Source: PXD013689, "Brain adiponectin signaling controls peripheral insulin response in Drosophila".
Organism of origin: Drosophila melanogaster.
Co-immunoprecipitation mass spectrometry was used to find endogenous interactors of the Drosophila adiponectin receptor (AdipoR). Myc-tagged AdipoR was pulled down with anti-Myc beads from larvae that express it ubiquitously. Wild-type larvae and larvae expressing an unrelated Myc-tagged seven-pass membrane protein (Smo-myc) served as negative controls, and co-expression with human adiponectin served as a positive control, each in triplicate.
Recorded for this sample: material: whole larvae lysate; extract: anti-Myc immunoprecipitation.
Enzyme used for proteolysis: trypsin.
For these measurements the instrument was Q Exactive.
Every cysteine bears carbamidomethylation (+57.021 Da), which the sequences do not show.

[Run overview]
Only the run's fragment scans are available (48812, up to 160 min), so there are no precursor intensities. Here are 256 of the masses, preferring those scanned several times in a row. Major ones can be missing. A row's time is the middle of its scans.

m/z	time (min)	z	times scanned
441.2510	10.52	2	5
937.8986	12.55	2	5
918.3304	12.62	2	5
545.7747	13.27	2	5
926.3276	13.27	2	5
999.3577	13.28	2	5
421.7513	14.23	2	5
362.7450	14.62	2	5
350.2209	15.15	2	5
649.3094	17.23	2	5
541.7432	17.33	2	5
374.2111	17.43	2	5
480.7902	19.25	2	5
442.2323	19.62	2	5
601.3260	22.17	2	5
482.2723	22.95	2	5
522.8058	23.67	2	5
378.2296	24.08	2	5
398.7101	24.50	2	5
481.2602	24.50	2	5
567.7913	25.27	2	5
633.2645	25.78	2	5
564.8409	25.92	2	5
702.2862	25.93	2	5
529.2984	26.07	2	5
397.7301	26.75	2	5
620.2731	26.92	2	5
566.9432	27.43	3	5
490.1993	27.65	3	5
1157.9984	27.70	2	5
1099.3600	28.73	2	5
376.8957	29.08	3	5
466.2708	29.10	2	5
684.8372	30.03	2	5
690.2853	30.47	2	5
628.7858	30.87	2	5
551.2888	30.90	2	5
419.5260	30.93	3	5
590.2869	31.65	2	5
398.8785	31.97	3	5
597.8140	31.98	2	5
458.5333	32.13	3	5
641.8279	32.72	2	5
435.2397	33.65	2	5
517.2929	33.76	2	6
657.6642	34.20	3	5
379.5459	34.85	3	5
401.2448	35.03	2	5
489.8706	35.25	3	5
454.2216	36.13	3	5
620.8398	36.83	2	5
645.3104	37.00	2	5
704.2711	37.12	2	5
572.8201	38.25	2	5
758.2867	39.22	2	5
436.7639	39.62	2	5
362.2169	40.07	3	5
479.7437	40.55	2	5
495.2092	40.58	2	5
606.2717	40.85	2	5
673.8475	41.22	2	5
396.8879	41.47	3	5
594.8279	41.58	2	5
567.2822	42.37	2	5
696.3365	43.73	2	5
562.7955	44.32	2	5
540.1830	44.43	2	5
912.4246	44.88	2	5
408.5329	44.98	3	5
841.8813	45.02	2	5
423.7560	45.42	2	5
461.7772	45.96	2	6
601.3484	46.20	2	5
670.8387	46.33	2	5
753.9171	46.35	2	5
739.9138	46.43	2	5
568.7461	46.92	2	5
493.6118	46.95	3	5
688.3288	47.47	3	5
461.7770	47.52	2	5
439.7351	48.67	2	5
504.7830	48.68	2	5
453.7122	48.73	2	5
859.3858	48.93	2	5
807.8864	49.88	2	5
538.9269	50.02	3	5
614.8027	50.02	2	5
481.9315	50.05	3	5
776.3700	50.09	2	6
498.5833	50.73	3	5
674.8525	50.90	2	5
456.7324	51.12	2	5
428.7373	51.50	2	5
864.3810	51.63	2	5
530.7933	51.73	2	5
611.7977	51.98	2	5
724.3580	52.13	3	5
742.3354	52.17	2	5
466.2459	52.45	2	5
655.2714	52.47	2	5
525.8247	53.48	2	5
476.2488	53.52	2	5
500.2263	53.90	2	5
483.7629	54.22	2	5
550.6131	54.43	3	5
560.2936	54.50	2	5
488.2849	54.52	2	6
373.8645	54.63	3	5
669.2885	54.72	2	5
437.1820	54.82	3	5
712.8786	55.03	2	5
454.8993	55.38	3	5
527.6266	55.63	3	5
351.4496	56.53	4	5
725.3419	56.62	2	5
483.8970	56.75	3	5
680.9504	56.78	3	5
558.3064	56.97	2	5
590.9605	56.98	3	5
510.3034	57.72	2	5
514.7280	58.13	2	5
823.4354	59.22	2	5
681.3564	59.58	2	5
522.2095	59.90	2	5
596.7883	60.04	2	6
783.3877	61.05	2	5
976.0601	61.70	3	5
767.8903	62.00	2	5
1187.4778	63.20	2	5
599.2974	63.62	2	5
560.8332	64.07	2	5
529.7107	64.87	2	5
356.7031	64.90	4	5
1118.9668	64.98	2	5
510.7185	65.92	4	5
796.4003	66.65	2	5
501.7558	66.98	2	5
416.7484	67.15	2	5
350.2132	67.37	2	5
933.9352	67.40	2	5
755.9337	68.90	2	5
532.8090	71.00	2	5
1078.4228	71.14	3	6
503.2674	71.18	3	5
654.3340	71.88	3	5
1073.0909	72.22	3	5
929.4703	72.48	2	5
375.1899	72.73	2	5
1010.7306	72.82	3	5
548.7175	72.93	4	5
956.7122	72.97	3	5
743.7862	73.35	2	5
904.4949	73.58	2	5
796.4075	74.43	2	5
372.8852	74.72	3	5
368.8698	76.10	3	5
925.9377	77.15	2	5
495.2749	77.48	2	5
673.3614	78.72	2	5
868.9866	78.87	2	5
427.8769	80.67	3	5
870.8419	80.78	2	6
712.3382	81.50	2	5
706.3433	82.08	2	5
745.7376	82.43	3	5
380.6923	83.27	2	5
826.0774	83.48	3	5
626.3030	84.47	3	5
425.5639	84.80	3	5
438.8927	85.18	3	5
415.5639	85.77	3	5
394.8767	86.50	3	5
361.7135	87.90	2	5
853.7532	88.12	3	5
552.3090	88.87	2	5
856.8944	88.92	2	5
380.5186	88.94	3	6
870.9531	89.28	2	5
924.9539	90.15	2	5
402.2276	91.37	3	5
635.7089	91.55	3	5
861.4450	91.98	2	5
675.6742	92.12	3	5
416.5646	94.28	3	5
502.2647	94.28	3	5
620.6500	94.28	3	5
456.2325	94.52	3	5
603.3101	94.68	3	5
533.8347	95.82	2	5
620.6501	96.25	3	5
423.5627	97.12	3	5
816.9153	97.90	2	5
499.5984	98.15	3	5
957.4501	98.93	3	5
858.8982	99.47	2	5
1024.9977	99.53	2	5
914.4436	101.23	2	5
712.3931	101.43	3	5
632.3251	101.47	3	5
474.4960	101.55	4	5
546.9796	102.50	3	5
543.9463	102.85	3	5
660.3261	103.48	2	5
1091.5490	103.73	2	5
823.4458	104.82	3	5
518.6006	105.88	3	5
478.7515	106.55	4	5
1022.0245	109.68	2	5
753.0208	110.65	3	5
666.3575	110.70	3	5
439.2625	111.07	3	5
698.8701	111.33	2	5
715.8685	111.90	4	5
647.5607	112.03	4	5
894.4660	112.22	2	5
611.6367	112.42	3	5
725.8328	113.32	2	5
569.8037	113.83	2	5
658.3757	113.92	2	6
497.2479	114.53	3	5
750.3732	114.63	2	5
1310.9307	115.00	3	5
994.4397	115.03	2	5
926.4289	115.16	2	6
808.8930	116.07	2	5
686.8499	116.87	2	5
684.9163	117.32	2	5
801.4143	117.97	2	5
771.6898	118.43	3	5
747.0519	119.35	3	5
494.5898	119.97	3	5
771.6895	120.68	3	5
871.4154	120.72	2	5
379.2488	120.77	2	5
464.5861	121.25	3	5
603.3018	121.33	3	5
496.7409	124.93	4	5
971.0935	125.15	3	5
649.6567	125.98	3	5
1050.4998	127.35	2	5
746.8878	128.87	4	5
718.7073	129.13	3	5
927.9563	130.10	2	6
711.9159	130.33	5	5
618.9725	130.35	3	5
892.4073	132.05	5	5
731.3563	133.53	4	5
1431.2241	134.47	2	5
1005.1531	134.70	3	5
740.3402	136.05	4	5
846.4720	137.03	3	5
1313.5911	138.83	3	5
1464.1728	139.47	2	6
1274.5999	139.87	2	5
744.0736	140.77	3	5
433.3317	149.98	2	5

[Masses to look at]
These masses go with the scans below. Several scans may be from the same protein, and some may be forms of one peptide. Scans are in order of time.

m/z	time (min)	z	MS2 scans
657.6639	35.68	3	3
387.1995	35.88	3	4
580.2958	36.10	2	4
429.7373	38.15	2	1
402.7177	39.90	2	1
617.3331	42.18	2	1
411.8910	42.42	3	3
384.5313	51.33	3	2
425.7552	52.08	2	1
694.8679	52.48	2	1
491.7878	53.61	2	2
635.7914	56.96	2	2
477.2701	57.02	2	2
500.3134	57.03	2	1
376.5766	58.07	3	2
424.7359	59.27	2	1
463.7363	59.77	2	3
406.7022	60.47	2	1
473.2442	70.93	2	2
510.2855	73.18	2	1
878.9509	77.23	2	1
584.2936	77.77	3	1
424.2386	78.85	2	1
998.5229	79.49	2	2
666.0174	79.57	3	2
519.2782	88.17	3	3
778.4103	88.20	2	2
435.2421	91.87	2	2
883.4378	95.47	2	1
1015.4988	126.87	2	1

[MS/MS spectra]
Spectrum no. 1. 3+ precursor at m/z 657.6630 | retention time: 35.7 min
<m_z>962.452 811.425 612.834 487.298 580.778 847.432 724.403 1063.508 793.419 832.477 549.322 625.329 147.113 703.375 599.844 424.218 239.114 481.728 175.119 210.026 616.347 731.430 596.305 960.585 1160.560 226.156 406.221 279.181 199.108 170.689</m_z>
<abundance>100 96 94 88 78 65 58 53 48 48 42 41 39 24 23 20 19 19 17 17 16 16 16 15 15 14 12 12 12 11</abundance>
Suggested sequence: KPAAQEVSPTN(deam)GSSEPSKR (high, 99%)
Protein: H/ACA ribonucleoprotein complex subunit 4 (Nop60B, O44081)
Fragment annotation: 175.119 y1, 199.108 internal-PT, 226.156 b2, 279.181 b3-H2O, 406.221 b8(2+), 424.218 y8(2+), 481.728 y9(2+), 487.298 y4, 580.778 y11(2+), 596.305 internal-PAAQEV, 616.347 y5, 625.329 b6, 703.375 y6, 724.403 b7, 793.419 b8-H2O, 811.425 b8, 847.432 y8, 962.452 y9, 1063.508 y10, 1160.560 y11

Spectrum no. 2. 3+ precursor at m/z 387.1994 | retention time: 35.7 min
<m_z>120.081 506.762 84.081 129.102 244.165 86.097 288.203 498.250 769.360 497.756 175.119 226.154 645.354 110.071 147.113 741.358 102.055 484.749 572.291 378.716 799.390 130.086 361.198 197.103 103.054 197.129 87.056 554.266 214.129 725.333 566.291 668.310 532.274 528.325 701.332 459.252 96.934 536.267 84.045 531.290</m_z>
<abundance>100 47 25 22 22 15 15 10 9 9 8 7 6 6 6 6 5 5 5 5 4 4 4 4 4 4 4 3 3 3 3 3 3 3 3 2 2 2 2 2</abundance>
Suggested sequence: FGRPNENTPK (high, 99%)
Protein: H/ACA ribonucleoprotein complex subunit 4 (Nop60B, O44081)
Fragment annotation: 84.045 immonium E-H2O, 84.081 immonium K-NH3, 87.056 immonium N, 102.055 immonium E, 120.081 immonium F, 129.102 y1-H2O, 130.086 y1-NH3, 147.113 y1, 214.129 internal-GR, 226.154 y2-H2O, 244.165 y2, 361.198 b3, 459.252 y4, 497.756 y9-H2O(2+), 498.250 y9-NH3(2+), 506.762 y9(2+), 572.291 b5, 701.332 b6, 799.390 y7

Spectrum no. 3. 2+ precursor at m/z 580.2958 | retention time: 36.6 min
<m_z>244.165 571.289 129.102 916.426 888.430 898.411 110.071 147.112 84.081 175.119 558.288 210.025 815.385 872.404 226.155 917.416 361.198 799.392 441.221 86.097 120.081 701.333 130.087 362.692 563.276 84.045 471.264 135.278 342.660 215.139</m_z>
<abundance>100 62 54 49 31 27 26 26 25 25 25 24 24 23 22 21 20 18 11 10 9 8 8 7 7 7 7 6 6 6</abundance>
Same neutral mass as scan 2, at another charge. Shared peaks include that scan's b3, b6, y1, y2 and y7.
Suggested sequence: FGRPNENTPK (high, 99%)
Protein: H/ACA ribonucleoprotein complex subunit 4 (Nop60B, O44081)
Fragment annotation: 84.045 immonium E-H2O, 84.081 immonium K-NH3, 120.081 immonium F, 129.102 y1-H2O, 130.087 y1-NH3, 147.112 y1, 226.155 y2-H2O, 244.165 y2, 342.660 b6-NH3(2+), 361.198 b3, 441.221 b4-NH3, 571.289 p-H2O(2+), 701.333 b6, 799.392 y7, 815.385 b7, 888.430 a8, 898.411 b8-H2O, 916.426 b8

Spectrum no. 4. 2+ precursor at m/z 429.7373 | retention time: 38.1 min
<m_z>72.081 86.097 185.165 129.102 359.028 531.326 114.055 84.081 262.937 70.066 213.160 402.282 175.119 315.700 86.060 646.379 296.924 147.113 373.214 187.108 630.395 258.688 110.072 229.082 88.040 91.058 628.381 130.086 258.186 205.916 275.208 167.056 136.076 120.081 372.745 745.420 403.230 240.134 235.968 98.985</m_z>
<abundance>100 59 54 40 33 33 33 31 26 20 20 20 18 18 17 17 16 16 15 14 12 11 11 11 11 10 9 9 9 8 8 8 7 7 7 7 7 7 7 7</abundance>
Suggested sequence: (ac)-ADVEVRK (high, 99%)
Protein: H/ACA ribonucleoprotein complex subunit 4 (Nop60B, O44081)
Fragment annotation: 72.081 immonium V, 84.081 immonium K-NH3, 86.060 a1, 88.040 immonium D, 114.055 b1, 129.102 y1-H2O, 130.086 y1-NH3, 147.113 y1, 229.082 b2, 315.700 y5(2+), 373.214 y6(2+), 402.282 y3, 531.326 y4, 630.395 y5, 745.420 y6

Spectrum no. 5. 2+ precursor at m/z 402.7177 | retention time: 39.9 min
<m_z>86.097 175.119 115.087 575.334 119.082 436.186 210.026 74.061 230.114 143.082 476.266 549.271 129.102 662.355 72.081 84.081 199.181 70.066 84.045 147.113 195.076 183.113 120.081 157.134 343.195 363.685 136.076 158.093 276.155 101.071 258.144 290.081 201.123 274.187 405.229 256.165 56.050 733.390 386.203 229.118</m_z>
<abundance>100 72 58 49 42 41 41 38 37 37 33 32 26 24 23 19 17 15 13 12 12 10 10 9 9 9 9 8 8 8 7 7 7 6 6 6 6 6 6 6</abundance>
Suggested sequence: AALICEK (high, 99%)
Protein: Uncharacterized protein, isoform C (Dmel\CG14445, X2JAM0)
Fragment annotation: 84.045 immonium E-H2O, 84.081 immonium K-NH3, 86.097 immonium L/I, 115.087 a2, 129.102 y1-H2O, 143.082 b2, 147.113 y1, 256.165 b3, 258.144 y2-H2O, 276.155 y2, 436.186 y3, 549.271 y4, 662.355 y5, 733.390 y6

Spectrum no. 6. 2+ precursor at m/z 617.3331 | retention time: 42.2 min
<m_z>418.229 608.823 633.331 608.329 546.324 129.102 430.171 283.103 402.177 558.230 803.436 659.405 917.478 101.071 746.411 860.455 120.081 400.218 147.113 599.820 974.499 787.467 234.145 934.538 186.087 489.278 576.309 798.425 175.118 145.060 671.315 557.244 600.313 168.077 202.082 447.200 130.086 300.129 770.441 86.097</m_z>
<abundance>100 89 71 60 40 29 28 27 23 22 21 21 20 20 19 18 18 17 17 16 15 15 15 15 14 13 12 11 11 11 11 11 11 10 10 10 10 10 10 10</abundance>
Suggested sequence: QGNFQIKPSSK (high, 99%)
Protein: H/ACA ribonucleoprotein complex subunit 4 (Nop60B, O44081)
Fragment annotation: 86.097 immonium L/I, 101.071 a1, 120.081 immonium F, 129.102 y1-H2O, 130.086 y1-NH3, 147.113 y1, 168.077 b2-H2O, 186.087 b2, 234.145 y2, 283.103 b3-NH3, 300.129 b3, 400.218 y4-H2O, 418.229 y4, 430.171 b4-NH3, 447.200 b4, 546.324 y5, 557.244 b5-H2O, 558.230 b5-NH3, 608.329 p-H2O(2+), 608.823 p-NH3(2+), 659.405 y6, 671.315 b6-NH3, 770.441 y7-NH3, 787.467 y7, 798.425 b7-H2O, 934.538 y8

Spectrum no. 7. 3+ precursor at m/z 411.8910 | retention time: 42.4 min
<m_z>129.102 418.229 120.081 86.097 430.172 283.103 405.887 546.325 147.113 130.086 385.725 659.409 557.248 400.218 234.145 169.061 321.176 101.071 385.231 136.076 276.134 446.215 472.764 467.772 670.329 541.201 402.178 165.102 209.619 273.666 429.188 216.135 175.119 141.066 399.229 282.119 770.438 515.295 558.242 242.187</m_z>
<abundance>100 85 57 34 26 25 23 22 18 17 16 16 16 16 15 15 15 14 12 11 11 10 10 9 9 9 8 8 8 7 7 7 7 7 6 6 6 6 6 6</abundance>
Same neutral mass as scan 6, in a different charge state and at about the same time. Recurring here: that scan's y1, y2, y4, y5 and y6.
Suggested sequence: QGNFQIKPSSK (high, 99%)
Protein: H/ACA ribonucleoprotein complex subunit 4 (Nop60B, O44081)
Fragment annotation: 86.097 immonium L/I, 101.071 a1, 120.081 immonium F, 129.102 y1-H2O, 130.086 y1-NH3, 147.113 y1, 169.061 b2-NH3, 209.619 y4(2+), 216.135 y2-H2O, 234.145 y2, 242.187 internal-IK, 273.666 y5(2+), 276.134 internal-FQ, 282.119 b3-H2O, 283.103 b3-NH3, 321.176 y3, 385.231 y7-H2O(2+), 385.725 y7-NH3(2+), 400.218 y4-H2O, 405.887 p-H2O(3+), 418.229 y4, 429.188 b4-H2O, 430.172 b4-NH3, 467.772 y8(2+), 546.325 y5, 557.248 b5-H2O, 659.409 y6, 670.329 b6-H2O, 770.438 y7-NH3

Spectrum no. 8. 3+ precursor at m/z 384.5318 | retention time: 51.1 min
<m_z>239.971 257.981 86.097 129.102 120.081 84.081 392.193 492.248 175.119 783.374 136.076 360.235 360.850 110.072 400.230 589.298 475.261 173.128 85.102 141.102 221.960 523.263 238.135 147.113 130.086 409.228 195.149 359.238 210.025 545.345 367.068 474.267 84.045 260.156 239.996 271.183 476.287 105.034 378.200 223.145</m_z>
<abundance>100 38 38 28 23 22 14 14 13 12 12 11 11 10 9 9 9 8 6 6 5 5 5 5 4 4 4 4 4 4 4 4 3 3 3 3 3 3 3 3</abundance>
Suggested sequence: APSIGHDDALR (high, 99%)
Protein: FACT complex subunit spt16 (dre4, Q8IRG6)
Fragment annotation: 86.097 immonium L/I, 110.072 immonium H, 141.102 a2, 175.119 y1, 359.238 y3, 360.850 y10(3+), 392.193 y7(2+), 474.267 y4, 492.248 y9(2+), 589.298 y5, 783.374 y7

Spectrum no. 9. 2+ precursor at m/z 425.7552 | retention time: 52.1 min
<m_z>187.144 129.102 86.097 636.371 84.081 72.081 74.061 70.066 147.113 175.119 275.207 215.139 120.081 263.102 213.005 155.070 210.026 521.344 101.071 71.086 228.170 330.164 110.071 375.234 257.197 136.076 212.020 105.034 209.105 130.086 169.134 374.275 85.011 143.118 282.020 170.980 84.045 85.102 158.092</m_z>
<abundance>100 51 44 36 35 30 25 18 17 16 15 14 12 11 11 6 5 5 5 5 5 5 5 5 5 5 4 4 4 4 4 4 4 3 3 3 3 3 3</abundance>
Suggested sequence: TLDFVKK (high, 99%)
Protein: FACT complex subunit spt16 (dre4, Q8IRG6)
Fragment annotation: 72.081 immonium V, 74.061 a1, 84.081 immonium K-NH3, 86.097 immonium L/I, 120.081 immonium F, 129.102 y1-H2O, 130.086 y1-NH3, 147.113 y1, 187.144 a2, 215.139 b2, 228.170 internal-VK, 257.197 y2-H2O, 263.102 internal-DF, 275.207 y2, 330.164 b3, 374.275 y3, 375.234 y6(2+), 521.344 y4, 636.371 y5

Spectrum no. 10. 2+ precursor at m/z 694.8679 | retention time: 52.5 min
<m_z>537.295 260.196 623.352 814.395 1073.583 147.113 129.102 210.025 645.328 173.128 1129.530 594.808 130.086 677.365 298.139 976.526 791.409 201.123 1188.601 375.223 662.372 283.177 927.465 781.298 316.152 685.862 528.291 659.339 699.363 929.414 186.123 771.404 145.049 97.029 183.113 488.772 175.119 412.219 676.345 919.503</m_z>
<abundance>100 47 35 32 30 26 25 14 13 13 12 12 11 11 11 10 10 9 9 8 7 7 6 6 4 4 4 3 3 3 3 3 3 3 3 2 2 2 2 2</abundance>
Suggested sequence: VTDPGKETSVDLK (high, 99%)
Protein: T-complex protein 1 subunit delta (CCT4, Q9VK69)
Fragment annotation: 129.102 y1-H2O, 130.086 y1-NH3, 147.113 y1, 173.128 a2, 183.113 b2-H2O, 186.123 internal-GK, 201.123 b2, 260.196 y2, 283.177 internal-PGK, 298.139 b3-H2O, 316.152 b3, 375.223 y3, 412.219 internal-PGKE, 488.772 y9(2+), 528.291 y10-H2O(2+), 537.295 y10(2+), 594.808 y11(2+), 645.328 y12(2+), 662.372 y6, 685.862 p-H2O(2+), 791.409 y7, 919.503 y8, 976.526 y9, 1073.583 y10, 1129.530 b11, 1188.601 y11

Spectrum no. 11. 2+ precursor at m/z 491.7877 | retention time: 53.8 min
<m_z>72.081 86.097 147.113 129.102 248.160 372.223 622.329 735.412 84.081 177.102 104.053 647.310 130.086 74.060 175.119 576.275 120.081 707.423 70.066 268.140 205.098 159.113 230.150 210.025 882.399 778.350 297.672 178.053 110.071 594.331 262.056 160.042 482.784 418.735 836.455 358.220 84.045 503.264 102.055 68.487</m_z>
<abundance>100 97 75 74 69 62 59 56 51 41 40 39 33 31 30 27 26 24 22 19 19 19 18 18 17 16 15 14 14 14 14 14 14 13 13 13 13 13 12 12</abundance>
Suggested sequence: (pyro)-QRPSGIITK (medium, 65%)
Protein: Uncharacterized protein, isoform C (Dmel\CG14445, X2JAM0), if the peptide is right
Fragment annotation: 70.066 immonium P, 74.060 immonium T, 84.045 a1, 84.081 immonium K-NH3, 86.097 immonium L/I, 129.102 y1-H2O, 130.086 y1-NH3, 147.113 y1, 230.150 y2-H2O, 248.160 y2, 268.140 b2, 358.220 y7(2+), 418.735 b8(2+), 482.784 p-H2O(2+), 594.331 a6, 622.329 b6, 707.423 a7, 735.412 b7, 836.455 b8

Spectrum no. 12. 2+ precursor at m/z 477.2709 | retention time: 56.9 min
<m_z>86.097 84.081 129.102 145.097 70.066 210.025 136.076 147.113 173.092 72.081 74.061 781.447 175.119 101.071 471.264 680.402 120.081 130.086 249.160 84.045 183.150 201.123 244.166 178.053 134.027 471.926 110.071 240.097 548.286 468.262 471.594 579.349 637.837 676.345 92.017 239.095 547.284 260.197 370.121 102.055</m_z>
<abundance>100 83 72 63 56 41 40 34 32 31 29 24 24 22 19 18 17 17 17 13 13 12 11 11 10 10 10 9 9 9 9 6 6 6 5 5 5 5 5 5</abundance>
Suggested sequence: TATTGYVLK (high, 99%)
Protein: Myb-binding protein 1A (Mybbp1A, Q9W5E4)
Fragment annotation: 72.081 immonium V, 74.061 a1, 84.081 immonium K-NH3, 86.097 immonium L/I, 129.102 y1-H2O, 130.086 y1-NH3, 136.076 immonium Y, 145.097 a2, 147.113 y1, 173.092 b2, 260.197 y2, 468.262 p-H2O(2+), 579.349 y5, 680.402 y6, 781.447 y7

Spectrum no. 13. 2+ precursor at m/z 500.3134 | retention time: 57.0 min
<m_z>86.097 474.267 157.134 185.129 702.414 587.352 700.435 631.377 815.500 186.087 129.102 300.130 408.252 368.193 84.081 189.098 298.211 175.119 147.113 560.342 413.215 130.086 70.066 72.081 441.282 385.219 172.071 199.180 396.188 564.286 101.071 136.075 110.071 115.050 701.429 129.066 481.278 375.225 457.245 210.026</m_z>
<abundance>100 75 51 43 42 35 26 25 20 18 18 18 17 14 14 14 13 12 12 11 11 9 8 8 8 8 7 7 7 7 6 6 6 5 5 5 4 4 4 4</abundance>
Suggested sequence: ALIAAGKLDK (high, 99%)
Protein: H/ACA ribonucleoprotein complex subunit 4 (Nop60B, O44081)
Fragment annotation: 84.081 immonium K-NH3, 86.097 immonium L/I, 101.071 internal-AG-CO, 129.066 internal-AG, 129.102 y1-H2O, 130.086 y1-NH3, 147.113 y1, 157.134 a2, 185.129 b2, 298.211 b3, 375.225 y3, 408.252 y8(2+), 560.342 y5, 631.377 y6, 702.414 y7, 815.500 y8
Further peaks fit a co-eluting peptide: GGGQIIPTTR (2+, m/z 500.28): 115.050 b2, 172.071 b3, 175.119 y1, 300.130 b4, 413.215 b5, 474.267 y4, 587.352 y5, 700.435 y6

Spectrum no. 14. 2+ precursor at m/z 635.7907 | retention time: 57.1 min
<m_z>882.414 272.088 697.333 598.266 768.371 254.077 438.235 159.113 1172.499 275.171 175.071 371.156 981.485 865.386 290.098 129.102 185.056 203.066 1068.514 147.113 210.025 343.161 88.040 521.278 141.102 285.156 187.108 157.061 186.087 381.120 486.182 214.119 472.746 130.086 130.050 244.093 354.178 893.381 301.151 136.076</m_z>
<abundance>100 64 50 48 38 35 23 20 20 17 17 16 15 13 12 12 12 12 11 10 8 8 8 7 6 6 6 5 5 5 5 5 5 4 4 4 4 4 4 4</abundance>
Suggested sequence: DSSVNAVCYGAK (high, 99%)
Protein: H/ACA ribonucleoprotein complex subunit 4 (Nop60B, O44081)
Fragment annotation: 88.040 a1, 129.102 y1-H2O, 130.086 y1-NH3, 136.076 immonium Y, 147.113 y1, 159.113 internal-SV-CO, 175.071 a2, 185.056 b2-H2O, 186.087 internal-NA, 187.108 internal-SV, 203.066 b2, 214.119 internal-VN, 272.088 b3-H2O, 275.171 y3, 285.156 internal-VNA, 290.098 b3, 301.151 internal-SVN, 371.156 b4-H2O, 381.120 internal-CYG, 438.235 y4, 486.182 b5-NH3, 598.266 y5, 697.333 y6, 768.371 y7, 865.386 y8-NH3, 882.414 y8, 981.485 y9, 1068.514 y10

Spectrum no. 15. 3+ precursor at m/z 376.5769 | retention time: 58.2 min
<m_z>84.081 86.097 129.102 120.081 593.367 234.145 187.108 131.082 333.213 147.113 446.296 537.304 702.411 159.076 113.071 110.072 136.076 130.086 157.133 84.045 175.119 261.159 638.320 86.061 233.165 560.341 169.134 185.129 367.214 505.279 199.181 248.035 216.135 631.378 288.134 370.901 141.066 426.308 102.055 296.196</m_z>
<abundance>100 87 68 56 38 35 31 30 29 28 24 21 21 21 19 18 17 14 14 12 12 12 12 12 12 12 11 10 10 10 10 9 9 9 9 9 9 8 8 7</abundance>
Against scan 13, this peptide measures about 128.10 Da heavier. Recurring here: scan 13's y1, y5, y6 and y7. Moved by the same mass: scan 13's b3 to 426.308 (b4 here).
Suggested sequence: KALIAAGKLDK (fairly high, 90%)
Protein: H/ACA ribonucleoprotein complex subunit 4 (Nop60B, O44081)
Fragment annotation: 84.081 immonium K-NH3, 86.097 immonium L/I, 129.102 y1-H2O, 130.086 y1-NH3, 147.113 y1, 296.196 b3-NH3, 370.901 p-NH3(3+), 426.308 b4, 560.341 y5, 631.378 y6, 702.411 y7

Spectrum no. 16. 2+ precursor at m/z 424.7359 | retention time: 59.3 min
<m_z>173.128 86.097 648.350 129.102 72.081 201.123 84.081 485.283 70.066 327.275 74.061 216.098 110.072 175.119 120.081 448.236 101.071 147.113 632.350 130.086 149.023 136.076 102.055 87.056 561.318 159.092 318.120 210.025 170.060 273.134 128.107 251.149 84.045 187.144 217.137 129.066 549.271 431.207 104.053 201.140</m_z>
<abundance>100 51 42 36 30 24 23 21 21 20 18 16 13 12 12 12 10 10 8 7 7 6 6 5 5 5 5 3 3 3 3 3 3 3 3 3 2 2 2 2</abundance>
Suggested sequence: TVSIICR (high, 99%)
Protein: T-complex protein 1 subunit delta (CCT4, Q9VK69)
Fragment annotation: 72.081 immonium V, 74.061 a1, 86.097 immonium L/I, 173.128 a2, 175.119 y1, 201.123 b2, 318.120 y2-NH3, 431.207 y3-NH3, 448.236 y3, 561.318 y4, 648.350 y5

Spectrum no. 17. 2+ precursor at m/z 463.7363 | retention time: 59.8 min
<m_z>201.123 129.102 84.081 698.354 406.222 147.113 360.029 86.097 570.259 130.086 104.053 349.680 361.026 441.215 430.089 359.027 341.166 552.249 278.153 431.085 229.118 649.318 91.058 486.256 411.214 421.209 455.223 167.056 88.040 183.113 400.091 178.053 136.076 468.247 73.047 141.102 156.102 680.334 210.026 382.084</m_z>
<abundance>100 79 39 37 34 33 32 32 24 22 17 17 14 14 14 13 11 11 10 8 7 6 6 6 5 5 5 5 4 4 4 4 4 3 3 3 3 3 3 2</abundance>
Suggested sequence: DIKEYMK (high, 99%)
Protein: H/ACA ribonucleoprotein complex subunit 4 (Nop60B, O44081)
Fragment annotation: 84.081 immonium K-NH3, 86.097 immonium L/I, 88.040 a1, 104.053 immonium M, 129.102 y1-H2O, 130.086 y1-NH3, 136.076 immonium Y, 147.113 y1, 201.123 a2, 229.118 b2, 278.153 y2, 341.166 y5-NH3(2+), 349.680 y5(2+), 406.222 y6(2+), 421.209 internal-KEY, 441.215 y3, 455.223 p-NH3(2+), 468.247 b4-H2O, 486.256 b4, 552.249 y4-H2O, 570.259 y4, 649.318 b5, 698.354 y5

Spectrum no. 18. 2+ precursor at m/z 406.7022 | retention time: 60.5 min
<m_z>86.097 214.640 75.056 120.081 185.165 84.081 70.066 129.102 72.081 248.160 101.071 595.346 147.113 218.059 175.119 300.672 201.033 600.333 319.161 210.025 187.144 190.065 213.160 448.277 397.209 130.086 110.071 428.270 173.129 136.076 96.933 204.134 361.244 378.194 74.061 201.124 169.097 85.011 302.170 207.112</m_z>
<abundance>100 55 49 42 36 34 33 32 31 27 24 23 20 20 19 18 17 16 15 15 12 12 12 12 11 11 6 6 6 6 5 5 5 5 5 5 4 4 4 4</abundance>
Suggested sequence: GCFSLTK (high, 99%)
Protein: Uncharacterized protein, isoform C (Dmel\CG14445, X2JAM0)
Fragment annotation: 74.061 immonium T, 84.081 immonium K-NH3, 86.097 immonium L/I, 120.081 immonium F, 129.102 y1-H2O, 130.086 y1-NH3, 147.113 y1, 190.065 a2, 218.059 b2, 248.160 y2, 302.170 internal-SLT, 361.244 y3, 378.194 y6(2+), 448.277 y4, 595.346 y5

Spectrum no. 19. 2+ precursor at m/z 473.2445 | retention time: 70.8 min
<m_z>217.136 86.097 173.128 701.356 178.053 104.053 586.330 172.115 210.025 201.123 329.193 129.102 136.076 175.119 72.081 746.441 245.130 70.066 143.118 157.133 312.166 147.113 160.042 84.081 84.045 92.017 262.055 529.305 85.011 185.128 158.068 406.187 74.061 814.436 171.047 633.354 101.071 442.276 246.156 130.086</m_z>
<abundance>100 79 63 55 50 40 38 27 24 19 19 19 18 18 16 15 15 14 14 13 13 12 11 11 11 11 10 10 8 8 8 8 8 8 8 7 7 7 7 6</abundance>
Suggested sequence: MLDGSIPGR (high, 99%)
Protein: Uncharacterized protein, isoform C (Dmel\CG14445, X2JAM0)
Fragment annotation: 70.066 immonium P, 86.097 immonium L/I, 104.053 immonium M, 173.128 internal-SI-CO, 175.119 y1, 201.123 internal-SI, 217.136 a2, 245.130 b2, 312.166 y3-NH3, 329.193 y3, 442.276 y4, 529.305 y5, 586.330 y6, 701.356 y7, 814.436 y8

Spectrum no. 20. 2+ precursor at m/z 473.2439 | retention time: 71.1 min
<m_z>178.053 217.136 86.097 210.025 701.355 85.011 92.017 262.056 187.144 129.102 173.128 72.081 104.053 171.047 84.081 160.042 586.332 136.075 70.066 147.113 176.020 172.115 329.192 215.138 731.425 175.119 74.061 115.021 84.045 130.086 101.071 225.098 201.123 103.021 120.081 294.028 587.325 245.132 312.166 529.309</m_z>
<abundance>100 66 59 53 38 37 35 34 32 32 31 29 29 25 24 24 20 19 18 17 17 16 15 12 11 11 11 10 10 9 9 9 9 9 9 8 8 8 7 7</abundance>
Same precursor as scan 19 and at about the same time. Shared peaks include scan 19's b2, y1, y3, y5, y6 and y7.
Suggested sequence: MLDGSIPGR (high, 99%)
Protein: Uncharacterized protein, isoform C (Dmel\CG14445, X2JAM0)
Fragment annotation: 70.066 immonium P, 86.097 immonium L/I, 104.053 immonium M, 175.119 y1, 217.136 a2, 245.132 b2, 312.166 y3-NH3, 329.192 y3, 529.309 y5, 586.332 y6, 701.355 y7

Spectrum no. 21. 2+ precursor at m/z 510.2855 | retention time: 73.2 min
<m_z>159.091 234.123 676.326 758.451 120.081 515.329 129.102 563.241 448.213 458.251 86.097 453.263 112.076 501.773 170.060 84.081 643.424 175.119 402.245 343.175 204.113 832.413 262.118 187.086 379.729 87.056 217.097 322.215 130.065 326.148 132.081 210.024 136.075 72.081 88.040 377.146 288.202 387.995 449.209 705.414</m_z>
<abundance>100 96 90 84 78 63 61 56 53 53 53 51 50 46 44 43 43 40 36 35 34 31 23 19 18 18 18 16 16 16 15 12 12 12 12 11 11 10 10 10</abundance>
Suggested sequence: NFDKLNIR (high, 99%)
Protein: H/ACA ribonucleoprotein complex subunit 4 (Nop60B, O44081)
Fragment annotation: 84.081 immonium K-NH3, 86.097 immonium L/I, 87.056 a1, 88.040 immonium D, 120.081 immonium F, 175.119 y1, 234.123 a2, 262.118 b2, 288.202 y2, 322.215 y5(2+), 377.146 b3, 379.729 y6(2+), 402.245 y3, 453.263 y7(2+), 501.773 p-NH3(2+), 515.329 y4, 643.424 y5, 758.451 y6

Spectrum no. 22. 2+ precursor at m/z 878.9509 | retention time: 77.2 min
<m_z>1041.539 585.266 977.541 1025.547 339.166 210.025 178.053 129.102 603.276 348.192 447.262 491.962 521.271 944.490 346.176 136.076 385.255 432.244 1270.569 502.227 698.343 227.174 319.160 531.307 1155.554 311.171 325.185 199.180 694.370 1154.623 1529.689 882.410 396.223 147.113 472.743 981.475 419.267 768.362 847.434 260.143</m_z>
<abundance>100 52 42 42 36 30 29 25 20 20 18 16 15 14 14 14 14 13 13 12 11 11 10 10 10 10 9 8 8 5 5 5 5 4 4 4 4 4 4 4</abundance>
Suggested sequence: IIMKDSSVNAVCYGAK as its M+1 isotope (fairly high, 85%)
Protein: H/ACA ribonucleoprotein complex subunit 4 (Nop60B, O44081)
Fragment annotation: 129.102 y1-H2O, 136.076 immonium Y, 147.113 y1, 199.180 a2, 227.174 b2, 521.271 b10-H2O(2+), 768.362 y7, 882.410 y8, 981.475 y9, 1041.539 b10-H2O, 1155.554 y11, 1270.569 y12, 1529.689 y14

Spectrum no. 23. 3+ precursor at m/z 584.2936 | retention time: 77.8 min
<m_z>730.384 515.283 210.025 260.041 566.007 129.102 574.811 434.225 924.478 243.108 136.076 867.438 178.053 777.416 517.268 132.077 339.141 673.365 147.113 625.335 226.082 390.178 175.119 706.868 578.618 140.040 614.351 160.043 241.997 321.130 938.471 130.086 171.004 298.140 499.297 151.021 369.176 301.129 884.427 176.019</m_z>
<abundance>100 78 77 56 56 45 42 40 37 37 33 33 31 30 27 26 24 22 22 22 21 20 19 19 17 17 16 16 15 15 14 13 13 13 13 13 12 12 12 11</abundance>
Suggested sequence: SNHYTPLAHGSSPLNR (high, 99%)
Protein: H/ACA ribonucleoprotein complex subunit 4 (Nop60B, O44081)
Fragment annotation: 136.076 immonium Y, 175.119 y1, 321.130 b3-H2O, 339.141 b3, 434.225 y8(2+), 499.297 y4, 517.268 y14(3+), 574.811 y11(2+), 578.618 p-NH3(3+), 625.335 y12(2+), 673.365 y6, 706.868 y13(2+), 730.384 y7, 867.438 y8, 884.427 b8, 938.471 y9
Further peaks fit a co-eluting peptide: NQFYVPAEAK (2+, m/z 583.80): 147.113 y1, 243.108 b2, 390.178 b3, 515.283 y5, 614.351 y6, 777.416 y7, 924.478 y8

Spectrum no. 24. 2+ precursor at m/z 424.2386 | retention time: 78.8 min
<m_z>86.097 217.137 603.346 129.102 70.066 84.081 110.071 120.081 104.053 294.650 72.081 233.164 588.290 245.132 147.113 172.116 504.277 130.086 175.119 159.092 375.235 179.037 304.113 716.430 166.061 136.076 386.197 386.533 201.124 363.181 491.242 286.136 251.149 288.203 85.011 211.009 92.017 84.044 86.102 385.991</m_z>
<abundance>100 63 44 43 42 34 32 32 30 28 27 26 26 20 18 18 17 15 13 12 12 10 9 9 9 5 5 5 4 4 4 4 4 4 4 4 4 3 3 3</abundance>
Suggested sequence: MLVELSR (fairly high, 90%)
Protein: T-complex protein 1 subunit delta (CCT4, Q9VK69)
Fragment annotation: 72.081 immonium V, 84.044 immonium E-H2O, 86.097 immonium L/I, 104.053 immonium M, 175.119 y1, 201.124 internal-LS, 217.137 a2, 245.132 b2, 375.235 y3, 504.277 y4, 603.346 y5, 716.430 y6

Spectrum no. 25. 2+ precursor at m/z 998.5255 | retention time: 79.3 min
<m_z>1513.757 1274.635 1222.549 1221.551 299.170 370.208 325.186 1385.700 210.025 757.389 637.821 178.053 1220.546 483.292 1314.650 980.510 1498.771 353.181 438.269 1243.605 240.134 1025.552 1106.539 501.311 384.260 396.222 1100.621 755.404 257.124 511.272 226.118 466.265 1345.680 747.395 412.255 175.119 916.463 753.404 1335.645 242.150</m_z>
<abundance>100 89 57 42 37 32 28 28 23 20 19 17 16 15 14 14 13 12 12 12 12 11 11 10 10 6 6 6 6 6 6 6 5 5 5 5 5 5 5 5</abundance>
Suggested sequence: IQQQIAAQQAYHDNLVR (high, 99%)
Protein: GH19142p (Dmel\CG17549, Q9VIX6)
Fragment annotation: 175.119 y1, 242.150 b2, 353.181 b3-NH3, 370.208 b3, 501.311 y4, 753.404 y6, 916.463 y7, 1243.605 y10, 1314.650 y11, 1385.700 y12, 1498.771 y13
Further peaks fit a co-eluting peptide: IANLAPAAPAGGSSAAASASAAAK (2+, m/z 998.53): 299.170 b3, 412.255 b4, 483.292 b5, 747.395 y9, 1106.539 y14, 1274.635 y16, 1513.757 y19

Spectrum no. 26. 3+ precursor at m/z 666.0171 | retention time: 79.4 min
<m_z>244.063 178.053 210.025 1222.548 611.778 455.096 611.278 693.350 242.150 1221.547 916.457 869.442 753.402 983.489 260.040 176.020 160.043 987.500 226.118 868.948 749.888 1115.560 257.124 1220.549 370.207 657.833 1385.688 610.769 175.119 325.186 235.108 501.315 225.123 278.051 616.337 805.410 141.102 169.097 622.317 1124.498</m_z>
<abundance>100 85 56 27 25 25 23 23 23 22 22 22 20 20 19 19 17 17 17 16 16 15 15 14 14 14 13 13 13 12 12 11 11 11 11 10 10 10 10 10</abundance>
Same neutral mass as scan 25, at another charge and at about the same time. Recurring here: scan 25's b2, b3, y1, y4, y6, y7 and y12.
Suggested sequence: IQQQIAAQQAYHDNLVR (high, 99%)
Protein: GH19142p (Dmel\CG17549, Q9VIX6)
Fragment annotation: 175.119 y1, 225.123 b2-NH3, 242.150 b2, 370.207 b3, 501.315 y4, 616.337 y5, 622.317 y10(2+), 657.833 y11(2+), 693.350 y12(2+), 749.888 y13(2+), 753.402 y6, 805.410 y14-NH3(2+), 868.948 y15-H2O(2+), 869.442 y15-NH3(2+), 916.457 y7, 987.500 y8, 1115.560 y9, 1385.688 y12

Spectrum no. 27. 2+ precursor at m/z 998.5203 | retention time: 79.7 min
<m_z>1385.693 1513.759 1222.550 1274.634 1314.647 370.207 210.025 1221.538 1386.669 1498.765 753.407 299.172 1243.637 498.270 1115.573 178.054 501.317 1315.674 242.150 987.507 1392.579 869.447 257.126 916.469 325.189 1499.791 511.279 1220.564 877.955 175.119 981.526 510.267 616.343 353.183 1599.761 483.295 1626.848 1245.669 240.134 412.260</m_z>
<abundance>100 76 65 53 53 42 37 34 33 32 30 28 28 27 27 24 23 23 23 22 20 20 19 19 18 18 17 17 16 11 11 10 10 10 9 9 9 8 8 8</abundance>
Same neutral mass as scan 26, in a different charge state and at about the same time. Shared peaks include scan 26's y1, y4, y5, y6, y7, y8, y9 and y12.
Suggested sequence: IQQQIAAQQAYHDNLVR (high, 99%)
Protein: GH19142p (Dmel\CG17549, Q9VIX6)
Fragment annotation: 175.119 y1, 242.150 b2, 257.126 internal-QQ, 353.183 b3-NH3, 370.207 b3, 498.270 b4, 501.317 y4, 616.343 y5, 753.407 y6, 869.447 y15-NH3(2+), 877.955 y15(2+), 916.469 y7, 987.507 y8, 1115.573 y9, 1243.637 b11, 1314.647 y11, 1385.693 y12, 1498.765 y13, 1626.848 y14

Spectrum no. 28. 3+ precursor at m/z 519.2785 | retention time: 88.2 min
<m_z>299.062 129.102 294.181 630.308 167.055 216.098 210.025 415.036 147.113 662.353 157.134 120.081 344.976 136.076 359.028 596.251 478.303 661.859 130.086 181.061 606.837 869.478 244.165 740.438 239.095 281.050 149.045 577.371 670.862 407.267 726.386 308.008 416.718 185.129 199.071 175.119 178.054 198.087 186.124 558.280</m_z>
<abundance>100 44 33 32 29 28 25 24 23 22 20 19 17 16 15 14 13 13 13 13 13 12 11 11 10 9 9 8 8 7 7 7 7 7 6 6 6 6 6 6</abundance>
Suggested sequence: SQQSAGKEYVAIFK (fairly high, 90%)
Protein: H/ACA ribonucleoprotein complex subunit 4 (Nop60B, O44081)
Fragment annotation: 120.081 immonium F, 129.102 y1-H2O, 130.086 y1-NH3, 136.076 immonium Y, 147.113 y1, 198.087 b2-H2O, 199.071 b2-NH3, 216.098 b2, 294.181 y2, 407.267 y3, 478.303 y4, 577.371 y5, 606.837 y11(2+), 661.859 y12-H2O(2+), 662.353 y12-NH3(2+), 670.862 y12(2+), 726.386 y13-NH3(2+), 740.438 y6, 869.478 y7

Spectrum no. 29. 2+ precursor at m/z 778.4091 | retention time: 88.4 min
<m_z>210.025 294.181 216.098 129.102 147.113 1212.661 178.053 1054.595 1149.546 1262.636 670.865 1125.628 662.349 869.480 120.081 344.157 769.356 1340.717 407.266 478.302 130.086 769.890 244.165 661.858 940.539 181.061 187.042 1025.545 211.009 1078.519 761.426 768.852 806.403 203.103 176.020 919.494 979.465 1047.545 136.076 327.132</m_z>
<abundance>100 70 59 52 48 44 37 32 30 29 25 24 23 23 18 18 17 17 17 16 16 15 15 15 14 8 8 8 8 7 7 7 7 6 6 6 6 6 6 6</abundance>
Same neutral mass as scan 28, in a different charge state and at about the same time. The peaks in common include that scan's b2, y1, y2, y3, y4, y7 and y12(2+).
Suggested sequence: SQQSAGKEYVAIFK (high, 99%)
Protein: H/ACA ribonucleoprotein complex subunit 4 (Nop60B, O44081)
Fragment annotation: 120.081 immonium F, 129.102 y1-H2O, 130.086 y1-NH3, 136.076 immonium Y, 147.113 y1, 216.098 b2, 294.181 y2, 327.132 b3-NH3, 344.157 b3, 407.266 y3, 478.302 y4, 661.858 y12-H2O(2+), 662.349 y12-NH3(2+), 670.865 y12(2+), 769.890 p-NH3(2+), 869.480 y7, 1054.595 y9, 1078.519 b10, 1125.628 y10, 1149.546 b11, 1212.661 y11, 1262.636 b12, 1340.717 y12

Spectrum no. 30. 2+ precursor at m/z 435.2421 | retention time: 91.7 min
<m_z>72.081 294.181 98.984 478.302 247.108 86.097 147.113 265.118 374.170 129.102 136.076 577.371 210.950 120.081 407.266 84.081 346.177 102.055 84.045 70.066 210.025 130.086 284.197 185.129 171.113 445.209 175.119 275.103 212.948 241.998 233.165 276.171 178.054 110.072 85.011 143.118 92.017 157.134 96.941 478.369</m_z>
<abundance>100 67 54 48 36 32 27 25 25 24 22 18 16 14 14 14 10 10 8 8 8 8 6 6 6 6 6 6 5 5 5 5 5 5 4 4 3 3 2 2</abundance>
Compared with scan 29, this peptide measures about 686.33 Da lighter. Recurring here: scan 29's y1, y2, y3 and y4.
Suggested sequence: EYVAIFK (high, 99%)
Protein: H/ACA ribonucleoprotein complex subunit 4 (Nop60B, O44081)
Fragment annotation: 72.081 immonium V, 84.045 immonium E-H2O, 84.081 immonium K-NH3, 86.097 immonium L/I, 102.055 a1, 120.081 immonium F, 129.102 y1-H2O, 130.086 y1-NH3, 136.076 immonium Y, 143.118 internal-VA-CO, 147.113 y1, 157.134 internal-AI-CO, 171.113 internal-VA, 185.129 internal-AI, 265.118 a2, 275.103 b2-H2O, 276.171 y2-H2O, 284.197 internal-VAI, 294.181 y2, 374.170 b3-H2O, 407.266 y3, 445.209 b4-H2O, 478.302 y4, 577.371 y5

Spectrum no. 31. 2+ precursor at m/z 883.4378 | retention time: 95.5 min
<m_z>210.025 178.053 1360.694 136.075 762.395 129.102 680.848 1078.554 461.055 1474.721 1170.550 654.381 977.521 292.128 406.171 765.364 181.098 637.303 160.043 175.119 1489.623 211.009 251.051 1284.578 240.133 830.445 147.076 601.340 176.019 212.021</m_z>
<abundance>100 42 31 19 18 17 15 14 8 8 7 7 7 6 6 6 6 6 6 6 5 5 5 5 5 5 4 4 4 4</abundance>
Suggested sequence: YQNPGQTFTQLQAGGR (fairly high, 90%)
Protein: Apolipoprotein lipid transfer particle (Apoltp, Q7KTG2)
Fragment annotation: 136.075 immonium Y, 175.119 y1, 292.128 b2, 406.171 b3, 601.340 y6, 680.848 y13(2+), 830.445 y8, 977.521 y9, 1078.554 y10, 1360.694 y13, 1474.721 y14

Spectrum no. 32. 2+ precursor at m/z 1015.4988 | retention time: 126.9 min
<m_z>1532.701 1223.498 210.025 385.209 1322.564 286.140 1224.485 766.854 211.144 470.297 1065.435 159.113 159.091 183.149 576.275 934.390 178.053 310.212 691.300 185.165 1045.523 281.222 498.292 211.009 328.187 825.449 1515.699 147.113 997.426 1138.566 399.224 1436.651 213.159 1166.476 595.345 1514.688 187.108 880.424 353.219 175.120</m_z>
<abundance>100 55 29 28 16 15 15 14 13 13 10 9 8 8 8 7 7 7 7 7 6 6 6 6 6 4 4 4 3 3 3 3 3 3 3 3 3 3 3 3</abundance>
Suggested sequence: VIDGLPLVGTMQDDEQSGR (high, 99%)
Protein: CG7359 (CG7359, A0A3Q7YTS9)
Fragment annotation: 175.120 y1, 183.149 internal-LP-CO, 185.165 a2, 211.144 internal-LP, 213.159 b2, 286.140 internal-IDG, 310.212 internal-PLV, 328.187 b3, 385.209 b4, 399.224 internal-IDGL, 470.297 a5, 498.292 b5, 576.275 y5, 595.345 b6, 691.300 y6, 766.854 y14(2+), 934.390 y8, 1065.435 y9, 1166.476 y10, 1223.498 y11, 1322.564 y12, 1514.688 y14-H2O, 1515.699 y14-H2O 13C, 1532.701 y14

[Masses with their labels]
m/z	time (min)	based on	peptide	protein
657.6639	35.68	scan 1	KPAAQEVSPTN(deam)GSSEPSKR	Nop60B
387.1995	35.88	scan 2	FGRPNENTPK	Nop60B
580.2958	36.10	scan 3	FGRPNENTPK	Nop60B
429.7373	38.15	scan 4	(ac)-ADVEVRK	Nop60B
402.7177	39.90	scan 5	AALICEK	Uncharacterized protein, isoform C (X2JAM0)
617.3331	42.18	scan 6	QGNFQIKPSSK	Nop60B
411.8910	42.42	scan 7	QGNFQIKPSSK	Nop60B
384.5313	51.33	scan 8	APSIGHDDALR	dre4
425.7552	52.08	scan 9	TLDFVKK	dre4
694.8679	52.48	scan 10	VTDPGKETSVDLK	CCT4
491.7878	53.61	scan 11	(pyro)-QRPSGIITK (uncertain)	Uncharacterized protein, isoform C (X2JAM0), if the peptide is right
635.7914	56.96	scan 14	DSSVNAVCYGAK	Nop60B
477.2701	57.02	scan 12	TATTGYVLK	Mybbp1A
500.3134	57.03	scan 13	ALIAAGKLDK	Nop60B
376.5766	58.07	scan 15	KALIAAGKLDK	Nop60B
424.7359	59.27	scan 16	TVSIICR	CCT4
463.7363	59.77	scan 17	DIKEYMK	Nop60B
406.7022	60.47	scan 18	GCFSLTK	Uncharacterized protein, isoform C (X2JAM0)
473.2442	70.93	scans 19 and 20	MLDGSIPGR	Uncharacterized protein, isoform C (X2JAM0)
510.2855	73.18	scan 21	NFDKLNIR	Nop60B
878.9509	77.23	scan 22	IIMKDSSVNAVCYGAK as its M+1 isotope	Nop60B
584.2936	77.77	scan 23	SNHYTPLAHGSSPLNR	Nop60B
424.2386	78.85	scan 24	MLVELSR	CCT4
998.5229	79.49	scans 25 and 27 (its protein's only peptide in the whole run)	IQQQIAAQQAYHDNLVR	GH19142p (Q9VIX6) (rests on one peptide)
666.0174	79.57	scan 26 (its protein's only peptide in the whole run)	IQQQIAAQQAYHDNLVR	GH19142p (Q9VIX6) (rests on one peptide)
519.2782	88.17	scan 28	SQQSAGKEYVAIFK	Nop60B
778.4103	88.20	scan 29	SQQSAGKEYVAIFK	Nop60B
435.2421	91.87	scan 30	EYVAIFK	Nop60B
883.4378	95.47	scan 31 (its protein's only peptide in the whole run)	YQNPGQTFTQLQAGGR	Apoltp (rests on one peptide)
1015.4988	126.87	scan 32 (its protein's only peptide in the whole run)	VIDGLPLVGTMQDDEQSGR	CG7359 (A0A3Q7YTS9) (rests on one peptide)

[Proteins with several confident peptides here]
- Scans 1, 2, 3, 4, 6, 7, 13, 14, 15, 17, 21, 22, 23, 28, 29 and 30: 13 peptides of H/ACA ribonucleoprotein complex subunit 4 (Nop60B, O44081). These scans cover residues 2-8, 31-41, 56-86, 143-156, 297-312, 388-408 and 421-439 of its 508 residues.
- Scans 5, 18, 19 and 20: 3 peptides of Uncharacterized protein, isoform C (Dmel\CG14445, X2JAM0). These scans cover residues 77-83, 88-94 and 325-333 of its 362 residues. Scan 11 may belong here too.
- Scans 8 and 9: 2 peptides of FACT complex subunit spt16 (dre4, Q8IRG6). These scans cover residues 24-34 and 330-336 of its 1083 residues.
- Scans 10, 16 and 24: 3 peptides of T-complex protein 1 subunit delta (CCT4, Q9VK69). These scans cover residues 83-89, 187-199 and 378-384 of its 533 residues.